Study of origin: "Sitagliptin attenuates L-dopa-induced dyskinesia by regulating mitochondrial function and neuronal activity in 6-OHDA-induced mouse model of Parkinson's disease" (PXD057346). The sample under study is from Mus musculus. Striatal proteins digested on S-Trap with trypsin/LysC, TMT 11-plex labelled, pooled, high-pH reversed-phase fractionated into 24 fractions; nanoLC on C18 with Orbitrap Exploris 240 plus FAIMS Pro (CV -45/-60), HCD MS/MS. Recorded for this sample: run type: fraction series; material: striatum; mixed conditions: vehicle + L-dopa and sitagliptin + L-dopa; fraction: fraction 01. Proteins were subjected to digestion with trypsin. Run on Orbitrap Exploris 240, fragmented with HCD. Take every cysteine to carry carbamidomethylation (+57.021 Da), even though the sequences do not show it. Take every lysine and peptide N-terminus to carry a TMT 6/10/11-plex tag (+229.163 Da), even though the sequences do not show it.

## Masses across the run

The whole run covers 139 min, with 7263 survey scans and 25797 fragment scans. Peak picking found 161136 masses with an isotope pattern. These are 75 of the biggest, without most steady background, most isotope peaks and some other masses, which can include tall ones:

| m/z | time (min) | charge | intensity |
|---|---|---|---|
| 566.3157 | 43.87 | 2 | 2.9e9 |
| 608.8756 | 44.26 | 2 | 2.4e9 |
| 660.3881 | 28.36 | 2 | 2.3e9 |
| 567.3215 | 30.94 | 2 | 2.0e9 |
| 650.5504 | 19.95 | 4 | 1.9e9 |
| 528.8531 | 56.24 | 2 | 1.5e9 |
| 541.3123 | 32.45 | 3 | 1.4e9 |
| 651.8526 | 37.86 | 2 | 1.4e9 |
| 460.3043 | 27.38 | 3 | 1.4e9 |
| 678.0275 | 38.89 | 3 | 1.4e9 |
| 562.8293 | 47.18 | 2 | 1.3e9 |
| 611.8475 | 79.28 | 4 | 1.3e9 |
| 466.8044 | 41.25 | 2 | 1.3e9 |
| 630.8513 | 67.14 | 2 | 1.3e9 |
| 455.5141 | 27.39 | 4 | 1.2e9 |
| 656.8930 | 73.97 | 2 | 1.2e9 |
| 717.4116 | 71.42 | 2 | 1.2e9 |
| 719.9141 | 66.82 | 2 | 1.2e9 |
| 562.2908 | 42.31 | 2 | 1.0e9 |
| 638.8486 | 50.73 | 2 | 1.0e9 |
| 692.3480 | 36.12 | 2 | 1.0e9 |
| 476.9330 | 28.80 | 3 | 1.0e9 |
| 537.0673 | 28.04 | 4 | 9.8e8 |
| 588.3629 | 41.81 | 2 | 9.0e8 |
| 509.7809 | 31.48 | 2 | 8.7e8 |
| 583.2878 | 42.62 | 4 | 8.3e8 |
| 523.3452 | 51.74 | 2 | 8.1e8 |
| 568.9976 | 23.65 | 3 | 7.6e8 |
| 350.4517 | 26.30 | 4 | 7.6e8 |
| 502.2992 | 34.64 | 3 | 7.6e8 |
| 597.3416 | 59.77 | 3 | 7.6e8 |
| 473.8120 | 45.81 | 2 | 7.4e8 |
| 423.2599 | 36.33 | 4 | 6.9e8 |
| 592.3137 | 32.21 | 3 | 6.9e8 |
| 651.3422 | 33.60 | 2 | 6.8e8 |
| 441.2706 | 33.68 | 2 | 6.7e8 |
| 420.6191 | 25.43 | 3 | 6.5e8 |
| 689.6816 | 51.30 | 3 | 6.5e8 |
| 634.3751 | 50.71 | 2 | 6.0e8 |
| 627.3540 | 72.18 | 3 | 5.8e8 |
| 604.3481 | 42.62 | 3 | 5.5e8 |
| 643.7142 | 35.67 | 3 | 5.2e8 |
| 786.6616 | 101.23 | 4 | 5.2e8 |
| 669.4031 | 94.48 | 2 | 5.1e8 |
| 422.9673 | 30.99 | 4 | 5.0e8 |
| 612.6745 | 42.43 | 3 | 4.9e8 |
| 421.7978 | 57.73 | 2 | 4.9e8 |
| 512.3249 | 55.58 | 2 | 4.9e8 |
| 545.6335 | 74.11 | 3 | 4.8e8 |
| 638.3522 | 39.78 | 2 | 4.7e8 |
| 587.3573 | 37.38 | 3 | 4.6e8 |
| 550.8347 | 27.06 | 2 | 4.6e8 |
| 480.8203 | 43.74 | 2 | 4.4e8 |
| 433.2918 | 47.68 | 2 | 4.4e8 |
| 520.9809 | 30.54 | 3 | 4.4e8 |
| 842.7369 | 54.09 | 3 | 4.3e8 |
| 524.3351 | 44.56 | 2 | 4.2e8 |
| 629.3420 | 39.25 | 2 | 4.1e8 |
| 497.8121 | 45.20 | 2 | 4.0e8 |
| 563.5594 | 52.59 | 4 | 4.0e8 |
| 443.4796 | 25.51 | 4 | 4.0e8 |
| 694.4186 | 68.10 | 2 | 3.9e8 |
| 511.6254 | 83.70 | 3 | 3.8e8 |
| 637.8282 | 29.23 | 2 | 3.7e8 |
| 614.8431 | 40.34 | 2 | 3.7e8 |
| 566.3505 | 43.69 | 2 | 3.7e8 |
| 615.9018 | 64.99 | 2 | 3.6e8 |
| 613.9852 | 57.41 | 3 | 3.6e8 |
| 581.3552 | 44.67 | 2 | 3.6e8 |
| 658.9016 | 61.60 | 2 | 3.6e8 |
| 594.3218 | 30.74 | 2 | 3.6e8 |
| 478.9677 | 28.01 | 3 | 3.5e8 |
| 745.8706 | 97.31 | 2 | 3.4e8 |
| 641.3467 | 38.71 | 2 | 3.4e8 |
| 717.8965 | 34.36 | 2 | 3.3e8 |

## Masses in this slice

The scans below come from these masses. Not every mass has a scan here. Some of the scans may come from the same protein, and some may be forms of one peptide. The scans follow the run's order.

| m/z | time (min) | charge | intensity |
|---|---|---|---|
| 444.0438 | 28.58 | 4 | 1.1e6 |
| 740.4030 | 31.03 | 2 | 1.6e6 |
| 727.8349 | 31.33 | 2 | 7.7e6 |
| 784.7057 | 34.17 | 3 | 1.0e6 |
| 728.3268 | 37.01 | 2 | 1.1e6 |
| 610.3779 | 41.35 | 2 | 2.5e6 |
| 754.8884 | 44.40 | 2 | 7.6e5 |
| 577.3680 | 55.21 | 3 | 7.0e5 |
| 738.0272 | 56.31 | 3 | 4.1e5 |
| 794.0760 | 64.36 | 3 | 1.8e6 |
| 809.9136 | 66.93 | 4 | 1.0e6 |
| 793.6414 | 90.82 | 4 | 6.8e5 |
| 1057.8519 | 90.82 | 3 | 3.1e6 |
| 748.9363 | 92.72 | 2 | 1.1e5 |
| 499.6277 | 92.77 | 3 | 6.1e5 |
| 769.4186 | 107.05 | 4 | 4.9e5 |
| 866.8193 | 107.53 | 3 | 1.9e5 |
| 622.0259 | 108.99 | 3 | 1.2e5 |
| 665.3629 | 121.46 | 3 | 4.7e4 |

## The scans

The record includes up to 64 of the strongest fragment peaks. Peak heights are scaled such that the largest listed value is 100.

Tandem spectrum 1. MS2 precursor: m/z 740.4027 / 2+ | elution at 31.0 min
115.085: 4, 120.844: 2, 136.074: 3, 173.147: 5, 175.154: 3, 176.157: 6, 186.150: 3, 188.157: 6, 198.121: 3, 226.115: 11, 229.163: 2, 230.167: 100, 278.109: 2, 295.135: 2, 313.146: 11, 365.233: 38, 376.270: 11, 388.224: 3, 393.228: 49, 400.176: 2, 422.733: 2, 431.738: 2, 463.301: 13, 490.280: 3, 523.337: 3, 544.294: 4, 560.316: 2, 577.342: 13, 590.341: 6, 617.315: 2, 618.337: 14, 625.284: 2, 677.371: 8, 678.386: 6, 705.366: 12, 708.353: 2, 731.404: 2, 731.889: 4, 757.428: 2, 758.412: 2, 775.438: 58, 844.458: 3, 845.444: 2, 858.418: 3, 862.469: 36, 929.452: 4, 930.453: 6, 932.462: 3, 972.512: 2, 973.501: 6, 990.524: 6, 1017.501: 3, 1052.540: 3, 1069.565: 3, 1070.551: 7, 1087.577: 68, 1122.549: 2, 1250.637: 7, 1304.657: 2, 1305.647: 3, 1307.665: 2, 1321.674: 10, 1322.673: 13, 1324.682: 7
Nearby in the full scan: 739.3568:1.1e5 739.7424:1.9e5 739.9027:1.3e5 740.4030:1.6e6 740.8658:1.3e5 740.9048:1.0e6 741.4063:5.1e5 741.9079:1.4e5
Explained peaks:
136.07 → Imm-Y
198.12 → int. PQ-CO
226.12 → int. PQ
230.17 → intact tag
295.14 → int. PQS-H2O
313.15 → int. PQS
365.23 → a1
376.27 → y1
388.22 → y5 2+
393.23 → b1
400.18 → int. SPTN
422.73 → y6-H2O 2+
431.74 → y6 2+
463.30 → y2
490.28 → b2
544.29 → y8 2+
560.32 → y3-NH3
577.34 → y3
590.34 → a3
618.34 → b3
625.28 → int. PQSPTN
677.37 → a4
678.39 → y4
705.37 → b4
731.40 → p-H2O 2+
731.89 → p-NH3 2+
757.43 → y5-H2O
758.41 → y5-NH3
775.44 → y5
844.46 → y6-H2O
845.44 → y6-NH3
862.47 → y6
972.51 → y7-H2O
973.50 → y7-NH3
990.52 → y7
1017.50 → b7
1069.57 → y8-H2O
1070.55 → y8-NH3
1087.58 → y8
Peptide: YPQSPTNSK
Assignment confidence: very high, 99%
From: Glutamate receptor ionotropic, NMDA 2B (Grin2b, Q01097)

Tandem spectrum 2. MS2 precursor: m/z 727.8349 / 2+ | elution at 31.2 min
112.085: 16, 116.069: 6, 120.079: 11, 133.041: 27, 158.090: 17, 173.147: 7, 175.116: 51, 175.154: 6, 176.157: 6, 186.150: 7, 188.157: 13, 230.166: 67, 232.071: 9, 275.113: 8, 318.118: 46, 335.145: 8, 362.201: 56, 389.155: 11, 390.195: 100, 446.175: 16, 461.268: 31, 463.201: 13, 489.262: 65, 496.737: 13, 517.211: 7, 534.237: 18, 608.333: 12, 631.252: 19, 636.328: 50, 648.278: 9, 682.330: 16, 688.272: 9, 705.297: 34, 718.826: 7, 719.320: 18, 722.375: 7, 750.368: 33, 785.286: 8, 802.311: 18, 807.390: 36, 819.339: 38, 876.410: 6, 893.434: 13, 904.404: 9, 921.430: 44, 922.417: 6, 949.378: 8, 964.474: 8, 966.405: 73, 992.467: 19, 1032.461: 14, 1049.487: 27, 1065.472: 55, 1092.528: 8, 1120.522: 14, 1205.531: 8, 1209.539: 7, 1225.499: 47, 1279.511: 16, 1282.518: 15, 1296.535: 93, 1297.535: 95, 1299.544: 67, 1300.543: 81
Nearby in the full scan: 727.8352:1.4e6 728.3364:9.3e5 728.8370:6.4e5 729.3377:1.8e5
Explained peaks:
112.09 → Imm-R-NH3
120.08 → Imm-F
133.04 → Imm-C(cam)
158.09 → y1-NH3
175.12 → y1
230.17 → intact tag
232.07 → int. AC
318.12 → y2-NH3
335.15 → y2
362.20 → a1
389.16 → y3-NH3
390.20 → b1
446.18 → y4-NH3
461.27 → a2
463.20 → y4
489.26 → b2
517.21 → y5-NH3
534.24 → y5
608.33 → a3
631.25 → y6-NH3
636.33 → b3
648.28 → y6
688.27 → y7-NH3
705.30 → y7
718.83 → p-H2O 2+
719.32 → p-NH3 2+
722.38 → a4
750.37 → b4
802.31 → y8-NH3
807.39 → b5
819.34 → y8
893.43 → a6
904.40 → b6-NH3
921.43 → b6
949.38 → y9-NH3
964.47 → a7
966.41 → y9
992.47 → b7
1032.46 → b8-NH3
1049.49 → b8
1065.47 → y10
1092.53 → a9
1120.52 → b9
Peptide: CVFNGNAGACR
Assignment confidence: very high, 99%
From: Synaptogyrin-3 (Syngr3, Q8R191)

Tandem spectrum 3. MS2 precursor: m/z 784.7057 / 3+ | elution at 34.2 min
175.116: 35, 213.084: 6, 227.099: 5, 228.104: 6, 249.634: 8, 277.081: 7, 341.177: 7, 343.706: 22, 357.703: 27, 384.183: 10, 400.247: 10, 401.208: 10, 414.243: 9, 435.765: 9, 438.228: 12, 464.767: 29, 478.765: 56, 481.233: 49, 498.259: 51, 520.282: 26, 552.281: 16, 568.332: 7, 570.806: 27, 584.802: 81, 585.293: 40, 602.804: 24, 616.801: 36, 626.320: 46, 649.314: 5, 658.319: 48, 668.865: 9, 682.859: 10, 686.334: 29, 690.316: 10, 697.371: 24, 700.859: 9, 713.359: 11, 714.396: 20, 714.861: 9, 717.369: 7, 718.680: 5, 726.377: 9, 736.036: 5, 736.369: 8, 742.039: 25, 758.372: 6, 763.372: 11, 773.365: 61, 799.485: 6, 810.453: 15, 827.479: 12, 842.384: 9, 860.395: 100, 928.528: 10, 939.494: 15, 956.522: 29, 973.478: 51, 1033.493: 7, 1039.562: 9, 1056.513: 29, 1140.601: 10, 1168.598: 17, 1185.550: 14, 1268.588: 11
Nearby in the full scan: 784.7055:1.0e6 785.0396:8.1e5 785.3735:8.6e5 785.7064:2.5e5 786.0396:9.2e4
Explained peaks:
175.12 → y1
227.10 → int. PE
249.63 → y4 2+
277.08 → int. EM[Oxidation]
357.70 → b4 2+
384.18 → y3-NH3
401.21 → y3
414.24 → b5 2+
478.77 → b6 2+
481.23 → y4-NH3
498.26 → y4
552.28 → b7 2+
568.33 → b3-NH3
585.29 → y5
616.80 → b8 2+
686.33 → y6
690.32 → b9 2+
697.37 → b4-NH3
714.40 → b4
763.37 → p-CH4SO 3+
773.37 → y7
799.49 → a5
810.45 → b5-NH3
827.48 → b5
842.38 → y8-H2O
860.40 → y8
928.53 → a6
939.49 → b6-NH3
956.52 → b6
973.48 → y9
1039.56 → b7-CH4SO
1056.51 → y10-CH4SO
1168.60 → b8-CH4SO
1185.55 → y11-CH4SO
Peptide: RAQELEM[Oxidation]EM[Oxidation]LSSTSPPER
Assignment confidence: very high, 99%
From: D(2) dopamine receptor (Drd2, P61168)

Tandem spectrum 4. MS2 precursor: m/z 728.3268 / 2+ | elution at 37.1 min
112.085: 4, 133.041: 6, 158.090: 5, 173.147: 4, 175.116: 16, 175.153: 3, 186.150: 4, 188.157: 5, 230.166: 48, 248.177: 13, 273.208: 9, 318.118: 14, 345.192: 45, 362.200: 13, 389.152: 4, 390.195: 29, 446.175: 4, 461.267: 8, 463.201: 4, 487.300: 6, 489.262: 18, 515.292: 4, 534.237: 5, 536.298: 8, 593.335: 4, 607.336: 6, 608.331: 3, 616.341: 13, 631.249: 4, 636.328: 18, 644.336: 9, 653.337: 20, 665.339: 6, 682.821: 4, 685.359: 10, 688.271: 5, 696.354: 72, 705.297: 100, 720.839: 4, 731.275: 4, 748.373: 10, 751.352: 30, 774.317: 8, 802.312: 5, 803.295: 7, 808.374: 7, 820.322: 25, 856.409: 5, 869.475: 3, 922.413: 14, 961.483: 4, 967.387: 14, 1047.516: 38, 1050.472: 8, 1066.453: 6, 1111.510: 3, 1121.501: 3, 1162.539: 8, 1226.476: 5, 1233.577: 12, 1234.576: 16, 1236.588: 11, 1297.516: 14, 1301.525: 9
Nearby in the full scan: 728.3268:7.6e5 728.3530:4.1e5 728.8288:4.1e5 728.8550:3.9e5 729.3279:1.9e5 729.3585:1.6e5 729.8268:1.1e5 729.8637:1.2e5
Compared with scan 2, the neutral mass is about 0.98 Da heavier. The peaks in common include that scan's b1, b2, b3, y1, y4, y5 and y7. Moved by the same mass: that scan's b4 to 751.35, b5 to 808.37, b6 to 922.41, b8 to 1050.47, b9 to 1121.50.
Explained peaks:
112.09 → Imm-R-NH3
133.04 → Imm-C(cam)
158.09 → y1-NH3
175.12 → y1
230.17 → intact tag
318.12 → y2-NH3
362.20 → a1
389.15 → y3-NH3
390.20 → b1
446.18 → y4-NH3
461.27 → a2
463.20 → y4
489.26 → b2
534.24 → y5
608.33 → a3
631.25 → y6-NH3
636.33 → b3
688.27 → y7-NH3
705.30 → y7
751.35 → b4
803.30 → y8-NH3
808.37 → b5
820.32 → y8
922.41 → b6
967.39 → y9
1050.47 → b8
1066.45 → y10
1121.50 → b9
Peptide: CVFN[Deamidated]GNAGACR
Assignment confidence: very high, 99%
From: Synaptogyrin-3 (Syngr3, Q8R191)

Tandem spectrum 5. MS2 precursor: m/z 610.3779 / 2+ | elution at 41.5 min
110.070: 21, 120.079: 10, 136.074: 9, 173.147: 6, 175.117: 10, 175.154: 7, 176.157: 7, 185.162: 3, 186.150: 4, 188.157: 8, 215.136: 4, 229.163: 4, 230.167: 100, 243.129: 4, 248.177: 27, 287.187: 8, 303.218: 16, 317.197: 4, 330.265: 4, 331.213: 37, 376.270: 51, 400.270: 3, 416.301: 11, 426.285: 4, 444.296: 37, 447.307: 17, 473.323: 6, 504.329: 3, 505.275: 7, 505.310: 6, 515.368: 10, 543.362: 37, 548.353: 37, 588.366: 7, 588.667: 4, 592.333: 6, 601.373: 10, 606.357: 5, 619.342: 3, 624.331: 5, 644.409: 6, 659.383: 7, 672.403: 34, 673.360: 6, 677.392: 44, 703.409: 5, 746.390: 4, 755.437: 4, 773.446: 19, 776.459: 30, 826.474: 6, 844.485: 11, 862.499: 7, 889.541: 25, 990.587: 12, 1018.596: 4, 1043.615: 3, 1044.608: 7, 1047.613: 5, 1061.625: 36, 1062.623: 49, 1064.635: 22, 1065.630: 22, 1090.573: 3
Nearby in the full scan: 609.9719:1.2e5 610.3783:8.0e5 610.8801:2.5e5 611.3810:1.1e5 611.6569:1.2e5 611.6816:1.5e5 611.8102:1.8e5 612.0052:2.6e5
Explained peaks:
230.17 → intact tag
303.22 → a1
331.21 → b1
376.27 → y1
416.30 → a2
426.29 → b2-H2O
444.30 → b2
447.31 → y2
515.37 → a3
543.36 → b3
548.35 → y3
601.37 → p-H2O 2+
644.41 → a4
659.38 → y4-H2O
672.40 → b4
677.39 → y4
755.44 → b5-H2O
773.45 → b5
776.46 → y5
826.47 → b6-H2O
844.49 → b6
889.54 → y6
Peptide: TLVETAK
Assignment confidence: very high, 99%
From: PRELI domain-containing protein 1, mitochondrial (Prelid1, Q8R107)

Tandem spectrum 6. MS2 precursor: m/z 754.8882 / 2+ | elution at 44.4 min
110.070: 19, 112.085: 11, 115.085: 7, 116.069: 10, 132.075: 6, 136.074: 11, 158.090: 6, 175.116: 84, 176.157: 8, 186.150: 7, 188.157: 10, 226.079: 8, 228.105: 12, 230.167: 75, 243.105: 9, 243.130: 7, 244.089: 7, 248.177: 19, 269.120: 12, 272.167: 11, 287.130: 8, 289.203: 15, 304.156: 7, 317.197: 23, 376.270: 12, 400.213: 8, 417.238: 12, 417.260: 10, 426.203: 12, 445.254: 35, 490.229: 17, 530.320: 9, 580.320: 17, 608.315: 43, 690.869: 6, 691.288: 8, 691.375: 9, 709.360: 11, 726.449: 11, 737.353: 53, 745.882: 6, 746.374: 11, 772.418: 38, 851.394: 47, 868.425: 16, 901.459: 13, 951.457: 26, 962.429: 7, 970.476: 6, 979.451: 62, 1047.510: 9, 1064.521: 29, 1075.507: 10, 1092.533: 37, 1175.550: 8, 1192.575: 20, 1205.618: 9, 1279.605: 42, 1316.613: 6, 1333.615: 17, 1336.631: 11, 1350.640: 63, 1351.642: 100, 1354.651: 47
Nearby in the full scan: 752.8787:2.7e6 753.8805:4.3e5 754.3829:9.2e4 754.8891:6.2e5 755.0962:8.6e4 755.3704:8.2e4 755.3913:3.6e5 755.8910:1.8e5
Explained peaks:
112.09 → Imm-R-NH3
136.07 → Imm-Y
158.09 → y1-NH3
175.12 → y1
226.08 → int. EN-H2O
230.17 → intact tag
243.11 → int. NQ
243.13 → int. LE
244.09 → int. EN
287.13 → y2-NH3
289.20 → a1
304.16 → y2
317.20 → b1
400.21 → y3-NH3
417.24 → y3
417.26 → a2
445.25 → b2
530.32 → y4
580.32 → a3
608.32 → b3
709.36 → a4
737.35 → b4
745.88 → p-H2O 2+
746.37 → p-NH3 2+
772.42 → y6
851.39 → b5
901.46 → y7
951.46 → a6
962.43 → b6-NH3
979.45 → b6
1064.52 → y8
1075.51 → b7-NH3
1092.53 → b7
1175.55 → y9-NH3
1192.58 → y9
1205.62 → b8
Peptide: SQYENQLLER
Assignment confidence: very high, 99%
From: Interferon-induced very large GTPase 1 (Gvin1, Q80SU7)

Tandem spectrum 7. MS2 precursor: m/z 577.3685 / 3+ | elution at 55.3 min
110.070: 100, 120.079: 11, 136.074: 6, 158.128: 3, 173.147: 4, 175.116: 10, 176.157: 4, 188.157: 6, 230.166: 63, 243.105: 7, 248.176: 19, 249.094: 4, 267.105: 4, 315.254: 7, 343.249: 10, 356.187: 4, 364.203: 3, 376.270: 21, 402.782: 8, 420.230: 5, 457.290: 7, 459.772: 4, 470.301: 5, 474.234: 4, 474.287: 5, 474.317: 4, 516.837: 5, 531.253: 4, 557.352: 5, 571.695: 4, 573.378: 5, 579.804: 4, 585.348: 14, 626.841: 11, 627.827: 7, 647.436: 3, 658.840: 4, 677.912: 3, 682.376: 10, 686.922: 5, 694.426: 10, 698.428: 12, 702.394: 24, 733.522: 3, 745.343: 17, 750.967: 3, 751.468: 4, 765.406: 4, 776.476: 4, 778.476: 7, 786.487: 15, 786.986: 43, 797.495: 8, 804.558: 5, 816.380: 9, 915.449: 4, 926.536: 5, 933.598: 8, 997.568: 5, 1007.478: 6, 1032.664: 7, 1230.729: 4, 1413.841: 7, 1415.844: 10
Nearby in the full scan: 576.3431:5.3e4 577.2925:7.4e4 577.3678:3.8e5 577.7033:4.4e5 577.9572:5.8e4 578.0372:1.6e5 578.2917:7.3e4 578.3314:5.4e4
Explained peaks:
230.17 → intact tag
315.25 → a1
343.25 → b1
356.19 → int. NQL
376.27 → y1
402.78 → y3 2+
457.29 → b2
516.84 → y5 2+
557.35 → a3
571.70 → p-NH3 3+
573.38 → y6 2+
585.35 → b3
677.91 → b8 2+
694.43 → y8 2+
698.43 → b4
733.52 → y2
797.50 → b5
804.56 → y3
926.54 → b6
933.60 → y4
997.57 → b7
1032.66 → y5
Peptide: LNQLVEAKK
Assignment confidence: very high, 99%
From: Cell division cycle protein 23 homolog (Cdc23, Q8BGZ4)

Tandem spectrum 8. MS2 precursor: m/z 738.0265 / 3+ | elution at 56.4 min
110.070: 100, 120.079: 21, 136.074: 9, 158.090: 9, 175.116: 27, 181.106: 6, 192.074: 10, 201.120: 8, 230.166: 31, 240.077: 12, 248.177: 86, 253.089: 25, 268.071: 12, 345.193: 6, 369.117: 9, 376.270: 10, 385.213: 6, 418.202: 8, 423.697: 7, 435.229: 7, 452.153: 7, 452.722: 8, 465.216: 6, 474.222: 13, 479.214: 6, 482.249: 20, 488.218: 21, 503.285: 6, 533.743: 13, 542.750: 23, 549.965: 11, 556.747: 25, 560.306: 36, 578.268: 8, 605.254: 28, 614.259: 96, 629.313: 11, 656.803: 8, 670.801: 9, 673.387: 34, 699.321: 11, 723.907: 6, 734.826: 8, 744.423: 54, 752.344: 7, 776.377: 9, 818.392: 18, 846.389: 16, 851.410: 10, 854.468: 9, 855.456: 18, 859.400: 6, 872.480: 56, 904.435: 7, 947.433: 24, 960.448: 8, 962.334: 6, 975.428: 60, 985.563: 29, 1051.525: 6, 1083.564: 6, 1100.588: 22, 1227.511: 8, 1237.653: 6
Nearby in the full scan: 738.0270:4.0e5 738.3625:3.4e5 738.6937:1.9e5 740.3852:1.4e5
Explained peaks:
110.07 → Imm-H
120.08 → Imm-F
136.07 → Imm-Y
158.09 → y1-NH3
175.12 → y1
230.17 → intact tag
345.19 → b1
418.20 → y3-NH3
435.23 → y3
452.72 → b5 2+
482.25 → b2
629.31 → b3
752.34 → y6
776.38 → b4
851.41 → y7
904.44 → b5
1051.53 → y9
Peptide: DHFFQQETVVTSEPYR
Assignment confidence: very high, 99%
From: Sprouty-related, EVH1 domain-containing protein 1 (Spred1, Q924S8)

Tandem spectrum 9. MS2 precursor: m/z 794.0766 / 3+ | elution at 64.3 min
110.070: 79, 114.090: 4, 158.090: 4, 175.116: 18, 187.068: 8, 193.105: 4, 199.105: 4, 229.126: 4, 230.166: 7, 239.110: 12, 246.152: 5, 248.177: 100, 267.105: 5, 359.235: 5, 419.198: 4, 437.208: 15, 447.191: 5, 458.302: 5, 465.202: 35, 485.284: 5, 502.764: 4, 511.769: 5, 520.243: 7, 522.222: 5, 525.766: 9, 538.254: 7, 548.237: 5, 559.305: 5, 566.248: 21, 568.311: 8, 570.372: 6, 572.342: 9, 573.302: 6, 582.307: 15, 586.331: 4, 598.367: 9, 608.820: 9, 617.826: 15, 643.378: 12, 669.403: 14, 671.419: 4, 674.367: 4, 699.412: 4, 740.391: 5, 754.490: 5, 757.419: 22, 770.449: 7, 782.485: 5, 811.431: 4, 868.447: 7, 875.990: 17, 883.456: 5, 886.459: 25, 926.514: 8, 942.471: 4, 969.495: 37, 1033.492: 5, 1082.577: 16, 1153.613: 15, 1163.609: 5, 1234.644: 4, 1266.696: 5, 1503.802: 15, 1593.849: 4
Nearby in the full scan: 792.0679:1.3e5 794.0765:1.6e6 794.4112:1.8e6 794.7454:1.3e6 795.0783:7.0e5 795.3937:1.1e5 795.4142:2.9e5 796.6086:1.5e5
Explained peaks: no ion series assigned
Peptide: unknown

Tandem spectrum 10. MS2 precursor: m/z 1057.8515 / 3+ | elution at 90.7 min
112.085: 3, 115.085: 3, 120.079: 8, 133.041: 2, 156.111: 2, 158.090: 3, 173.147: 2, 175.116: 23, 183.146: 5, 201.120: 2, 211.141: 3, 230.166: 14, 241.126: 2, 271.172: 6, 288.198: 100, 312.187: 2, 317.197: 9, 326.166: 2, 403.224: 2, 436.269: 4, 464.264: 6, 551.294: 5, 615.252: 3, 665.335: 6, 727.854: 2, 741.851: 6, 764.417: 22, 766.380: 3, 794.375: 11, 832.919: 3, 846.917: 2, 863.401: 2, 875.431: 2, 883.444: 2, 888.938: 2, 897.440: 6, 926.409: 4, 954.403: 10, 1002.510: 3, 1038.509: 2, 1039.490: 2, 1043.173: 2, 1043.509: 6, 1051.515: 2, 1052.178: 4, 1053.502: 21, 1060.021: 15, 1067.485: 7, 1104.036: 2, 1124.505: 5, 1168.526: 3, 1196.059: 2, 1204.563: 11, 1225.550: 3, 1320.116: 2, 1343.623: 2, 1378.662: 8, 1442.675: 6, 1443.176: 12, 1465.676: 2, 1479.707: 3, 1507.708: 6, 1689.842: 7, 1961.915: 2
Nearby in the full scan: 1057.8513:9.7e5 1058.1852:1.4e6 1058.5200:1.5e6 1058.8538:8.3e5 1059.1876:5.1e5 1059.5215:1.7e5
Explained peaks:
112.09 → Imm-R-NH3
120.08 → Imm-F
133.04 → Imm-C(cam)
158.09 → y1-NH3
175.12 → y1
183.15 → int. PI-CO
211.14 → int. PI
230.17 → intact tag
271.17 → y2-NH3
288.20 → y2
312.19 → int. PIT
317.20 → b1
326.17 → int. PID
403.22 → y3
436.27 → a2
464.26 → b2
551.29 → b3
615.25 → int. PIDSSD
665.34 → b4
741.85 → b11 2+
764.42 → y6
766.38 → a5
794.38 → b5
846.92 → b13 2+
897.44 → b14 2+
926.41 → a6
954.40 → b6
1002.51 → b16 2+
1039.49 → a7
1051.52 → b17-NH3 2+
1052.18 → p-NH3 3+
1053.50 → y9
1060.02 → b17 2+
1067.49 → b7
1124.51 → b8
1168.53 → y10
1196.06 → b20-NH3 2+
1204.56 → b20 2+
1225.55 → b9
1320.12 → b22-NH3 2+
1378.66 → y12
1442.68 → b24 2+
1443.18 → b24 2+ isotope
1465.68 → b11-NH3
1479.71 → y13
1689.84 → y15
Peptide: SFSNECLGTTRPITPIDSSDFTLDIR
Assignment confidence: very high, 99%
From: Peptidyl-glycine alpha-amidating monooxygenase (Pam, P97467)

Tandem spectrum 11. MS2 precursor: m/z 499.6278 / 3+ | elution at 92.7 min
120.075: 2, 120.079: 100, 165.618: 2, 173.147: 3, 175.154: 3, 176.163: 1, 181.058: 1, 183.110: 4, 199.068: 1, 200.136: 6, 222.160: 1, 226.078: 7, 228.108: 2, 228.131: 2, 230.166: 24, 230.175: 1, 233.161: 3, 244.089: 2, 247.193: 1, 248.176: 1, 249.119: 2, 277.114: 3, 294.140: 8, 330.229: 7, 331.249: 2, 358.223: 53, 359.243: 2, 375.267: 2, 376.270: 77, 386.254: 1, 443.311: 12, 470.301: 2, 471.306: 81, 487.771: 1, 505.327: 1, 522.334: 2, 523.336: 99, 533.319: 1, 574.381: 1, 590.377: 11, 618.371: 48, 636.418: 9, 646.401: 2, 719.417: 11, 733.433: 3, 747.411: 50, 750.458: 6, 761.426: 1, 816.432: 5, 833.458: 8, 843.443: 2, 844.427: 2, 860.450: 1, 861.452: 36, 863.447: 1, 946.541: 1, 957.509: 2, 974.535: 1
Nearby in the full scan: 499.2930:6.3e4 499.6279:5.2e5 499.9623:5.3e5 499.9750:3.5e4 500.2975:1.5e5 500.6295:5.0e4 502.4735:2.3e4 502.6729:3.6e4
Explained peaks:
120.08 → Imm-F
200.14 → int. NL-CO
226.08 → int. EN-H2O
228.13 → int. NL
230.17 → intact tag
244.09 → int. EN
249.12 → int. FE-CO
277.11 → int. FE
330.23 → a1
358.22 → b1
359.24 → y1-NH3
376.27 → y1
443.31 → a2
471.31 → b2
505.33 → y2-H2O
523.34 → y2
590.38 → a3
618.37 → b3
636.42 → y3
719.42 → a4
733.43 → y4-NH3
747.41 → b4
750.46 → y4
833.46 → a5
843.44 → b5-H2O
844.43 → b5-NH3
861.45 → b5
946.54 → a6
957.51 → b6-NH3
974.54 → b6
Peptide: QLFENLFK
Assignment confidence: very high, 99%
From: AFG1-like ATPase (Afg1l, Q3V384)

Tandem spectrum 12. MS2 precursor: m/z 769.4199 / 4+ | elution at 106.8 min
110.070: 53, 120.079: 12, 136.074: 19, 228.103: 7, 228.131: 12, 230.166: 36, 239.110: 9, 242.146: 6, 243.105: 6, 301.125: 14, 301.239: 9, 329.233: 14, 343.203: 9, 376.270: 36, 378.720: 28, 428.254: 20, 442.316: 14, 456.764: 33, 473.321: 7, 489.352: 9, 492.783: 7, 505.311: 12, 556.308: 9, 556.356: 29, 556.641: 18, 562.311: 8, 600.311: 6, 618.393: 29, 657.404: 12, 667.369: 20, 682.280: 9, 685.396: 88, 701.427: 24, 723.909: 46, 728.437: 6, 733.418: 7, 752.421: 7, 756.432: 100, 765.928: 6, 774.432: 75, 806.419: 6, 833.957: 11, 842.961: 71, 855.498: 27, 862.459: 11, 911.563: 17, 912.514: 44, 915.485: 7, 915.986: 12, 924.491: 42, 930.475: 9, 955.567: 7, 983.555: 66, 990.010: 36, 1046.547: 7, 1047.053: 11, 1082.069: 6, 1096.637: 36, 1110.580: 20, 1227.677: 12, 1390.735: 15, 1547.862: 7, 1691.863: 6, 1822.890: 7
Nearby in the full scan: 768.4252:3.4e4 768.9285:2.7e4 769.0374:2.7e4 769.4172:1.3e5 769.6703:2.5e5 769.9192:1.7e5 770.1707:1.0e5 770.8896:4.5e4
Explained peaks:
110.07 → Imm-H
136.07 → Imm-Y
228.13 → int. LN
230.17 → intact tag
239.11 → int. HT
242.15 → int. GAL
301.13 → int. YH
301.24 → a1
329.23 → b1
376.27 → y1
442.32 → b2
505.31 → y2
556.36 → b3
562.31 → y12 3+
618.39 → y3
657.40 → a4
667.37 → y9 2+
685.40 → b4
723.91 → y10 2+
728.44 → a5
733.42 → y4
756.43 → b5
774.43 → y11 2+
833.96 → y12-H2O 2+
842.96 → y12 2+
855.50 → b6
862.46 → y5
912.51 → b7
915.49 → y13-H2O 2+
915.99 → y13-NH3 2+
924.49 → y13 2+
955.57 → a8
983.56 → b8
990.01 → y14 2+
1046.55 → y15 2+
1047.05 → y15 2+ isotope
1082.07 → y16 2+
1096.64 → b9
1110.58 → y17 2+
1227.68 → b10
1390.74 → b11
1547.86 → y11
Peptide: VLNEAVGALMYHTITLTREDLEK
Assignment confidence: very high, 99%
From: C-terminal-binding protein 1 (Ctbp1, O88712)

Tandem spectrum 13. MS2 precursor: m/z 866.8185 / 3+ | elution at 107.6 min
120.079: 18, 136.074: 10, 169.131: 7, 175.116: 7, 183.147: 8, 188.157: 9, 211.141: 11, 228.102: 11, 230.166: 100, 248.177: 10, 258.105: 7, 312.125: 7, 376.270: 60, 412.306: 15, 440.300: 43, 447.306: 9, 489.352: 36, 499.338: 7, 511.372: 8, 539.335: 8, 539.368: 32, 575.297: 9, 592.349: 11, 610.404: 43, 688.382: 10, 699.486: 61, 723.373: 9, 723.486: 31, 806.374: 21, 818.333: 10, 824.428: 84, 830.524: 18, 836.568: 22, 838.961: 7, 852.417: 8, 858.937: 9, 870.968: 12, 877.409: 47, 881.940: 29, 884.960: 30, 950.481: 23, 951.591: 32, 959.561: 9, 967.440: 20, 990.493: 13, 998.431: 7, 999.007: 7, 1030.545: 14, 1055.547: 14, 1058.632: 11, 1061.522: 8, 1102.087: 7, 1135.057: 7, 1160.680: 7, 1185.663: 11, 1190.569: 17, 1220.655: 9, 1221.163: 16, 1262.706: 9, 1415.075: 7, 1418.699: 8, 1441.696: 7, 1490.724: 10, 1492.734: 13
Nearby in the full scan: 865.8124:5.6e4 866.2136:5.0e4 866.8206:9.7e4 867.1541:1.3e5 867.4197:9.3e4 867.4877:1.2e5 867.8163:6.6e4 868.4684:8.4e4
Explained peaks:
183.15 → int. PI-CO
211.14 → int. PI
230.17 → intact tag
376.27 → y1
412.31 → a2
440.30 → b2
489.35 → y2
511.37 → a3
539.37 → b3
610.40 → b4
699.49 → y4
723.49 → b5
824.43 → y12 2+
830.52 → y5
836.57 → b6
881.94 → y13 2+
884.96 → b14 2+
950.48 → b15 2+
951.59 → b7
959.56 → y6
990.49 → b16-NH3 2+
999.01 → b16 2+
1030.55 → y16 2+
1055.55 → b17 2+
1058.63 → y7
1262.71 → b10-NH3
Peptide: PLVALLDGRDCTVEMPILK
Assignment confidence: very high, 99%
From: C-terminal-binding protein 1 (Ctbp1, O88712) (or a close relative)

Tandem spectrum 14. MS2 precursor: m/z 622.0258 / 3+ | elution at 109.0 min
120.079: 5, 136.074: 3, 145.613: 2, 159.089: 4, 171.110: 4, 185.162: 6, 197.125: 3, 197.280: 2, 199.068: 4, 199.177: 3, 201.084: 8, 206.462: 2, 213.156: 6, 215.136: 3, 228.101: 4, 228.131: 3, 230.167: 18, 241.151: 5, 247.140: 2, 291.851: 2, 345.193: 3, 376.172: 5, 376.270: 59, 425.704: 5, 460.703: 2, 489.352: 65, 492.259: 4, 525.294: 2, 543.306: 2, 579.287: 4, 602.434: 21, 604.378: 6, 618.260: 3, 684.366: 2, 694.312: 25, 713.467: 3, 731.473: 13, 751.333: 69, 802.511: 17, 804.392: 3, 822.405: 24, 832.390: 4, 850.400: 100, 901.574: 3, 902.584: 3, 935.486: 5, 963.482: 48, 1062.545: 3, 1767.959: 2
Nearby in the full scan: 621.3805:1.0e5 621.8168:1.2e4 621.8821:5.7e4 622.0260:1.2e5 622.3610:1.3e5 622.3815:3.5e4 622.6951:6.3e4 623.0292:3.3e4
Explained peaks:
120.08 → Imm-F
171.11 → int. VA
185.16 → int. VL-CO
201.08 → int. AE
213.16 → int. VL
230.17 → intact tag
345.19 → b1
376.27 → y1
489.35 → y2
492.26 → b2
579.29 → b3
602.43 → y3
694.31 → b4
713.47 → y4-H2O
731.47 → y4
751.33 → b5
802.51 → y5
822.41 → a6
832.39 → b6-H2O
850.40 → b6
901.57 → y6
902.58 → y6 isotope
935.49 → a7
963.48 → b7
1062.55 → b8
Peptide: DFSDGVLVAELIK
Assignment confidence: very high, 99%
From: Sperm flagellar protein 1 (Spef1, Q99JL1)

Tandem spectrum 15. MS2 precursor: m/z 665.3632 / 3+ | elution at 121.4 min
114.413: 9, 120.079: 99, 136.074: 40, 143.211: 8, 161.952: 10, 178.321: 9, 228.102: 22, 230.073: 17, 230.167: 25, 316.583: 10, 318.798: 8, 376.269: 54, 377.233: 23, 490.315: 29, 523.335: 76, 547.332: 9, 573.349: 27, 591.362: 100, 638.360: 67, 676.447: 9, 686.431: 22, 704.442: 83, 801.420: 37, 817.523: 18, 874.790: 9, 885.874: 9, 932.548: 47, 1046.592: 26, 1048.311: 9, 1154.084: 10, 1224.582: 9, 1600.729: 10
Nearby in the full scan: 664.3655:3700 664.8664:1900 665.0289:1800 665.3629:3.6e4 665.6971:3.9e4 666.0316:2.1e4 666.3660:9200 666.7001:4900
Explained peaks:
120.08 → Imm-F
136.07 → Imm-Y
230.07 → int. DN
230.17 → intact tag
376.27 → y1
377.23 → b1
490.32 → b2
523.34 → y2
573.35 → b3-H2O
591.36 → b3
638.36 → y3
676.45 → a4
686.43 → b4-H2O
704.44 → b4
801.42 → y4
817.52 → b5
932.55 → b6
1046.59 → b7
Peptide: FITLIDNFYDFK
Assignment confidence: very high, 99%
From: AFG1-like ATPase (Afg1l, Q3V384)

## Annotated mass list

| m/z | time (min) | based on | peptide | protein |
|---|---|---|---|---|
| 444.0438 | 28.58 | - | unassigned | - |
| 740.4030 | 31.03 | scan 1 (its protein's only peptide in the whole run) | YPQSPTNSK | Grin2b (rests on one peptide) |
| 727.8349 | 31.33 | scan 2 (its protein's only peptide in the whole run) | CVFNGNAGACR | Syngr3 (rests on one peptide) |
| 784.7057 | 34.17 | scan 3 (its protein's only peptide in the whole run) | RAQELEM[Oxidation]EM[Oxidation]LSSTSPPER | Drd2 (rests on one peptide) |
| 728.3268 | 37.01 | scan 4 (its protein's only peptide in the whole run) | CVFN[Deamidated]GNAGACR | Syngr3 (rests on one peptide) |
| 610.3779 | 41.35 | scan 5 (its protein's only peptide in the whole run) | TLVETAK | Prelid1 (rests on one peptide) |
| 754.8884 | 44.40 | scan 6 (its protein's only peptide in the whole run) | SQYENQLLER | Gvin1 (rests on one peptide) |
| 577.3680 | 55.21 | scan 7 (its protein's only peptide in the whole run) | LNQLVEAKK | Cdc23 (rests on one peptide) |
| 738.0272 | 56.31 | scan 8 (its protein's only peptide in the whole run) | DHFFQQETVVTSEPYR | Spred1 (rests on one peptide) |
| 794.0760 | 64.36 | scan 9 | unassigned | - |
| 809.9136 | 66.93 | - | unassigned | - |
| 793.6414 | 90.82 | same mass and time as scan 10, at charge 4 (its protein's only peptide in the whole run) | SFSNECLGTTRPITPIDSSDFTLDIR | Pam (rests on one peptide) |
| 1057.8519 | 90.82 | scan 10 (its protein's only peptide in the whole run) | SFSNECLGTTRPITPIDSSDFTLDIR | Pam (rests on one peptide) |
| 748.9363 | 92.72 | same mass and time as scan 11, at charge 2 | QLFENLFK | Afg1l |
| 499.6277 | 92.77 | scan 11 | QLFENLFK | Afg1l |
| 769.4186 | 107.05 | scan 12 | VLNEAVGALMYHTITLTREDLEK | Ctbp1 |
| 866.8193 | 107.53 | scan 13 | PLVALLDGRDCTVEMPILK | Ctbp1 (or a close relative) |
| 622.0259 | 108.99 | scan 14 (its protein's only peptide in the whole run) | DFSDGVLVAELIK | Spef1 (rests on one peptide) |
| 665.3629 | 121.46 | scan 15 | FITLIDNFYDFK | Afg1l |

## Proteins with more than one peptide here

- Scans 11 and 15: 2 peptides of AFG1-like ATPase (Afg1l, Q3V384). These scans cover residues 228-235 and 390-401 of its 480 residues.
- Scans 12 and 13: 2 peptides of C-terminal-binding protein 1 (Ctbp1, O88712). These scans cover residues 28-46 and 66-88 of its 441 residues. 1 of the peptides could also come from a close relative.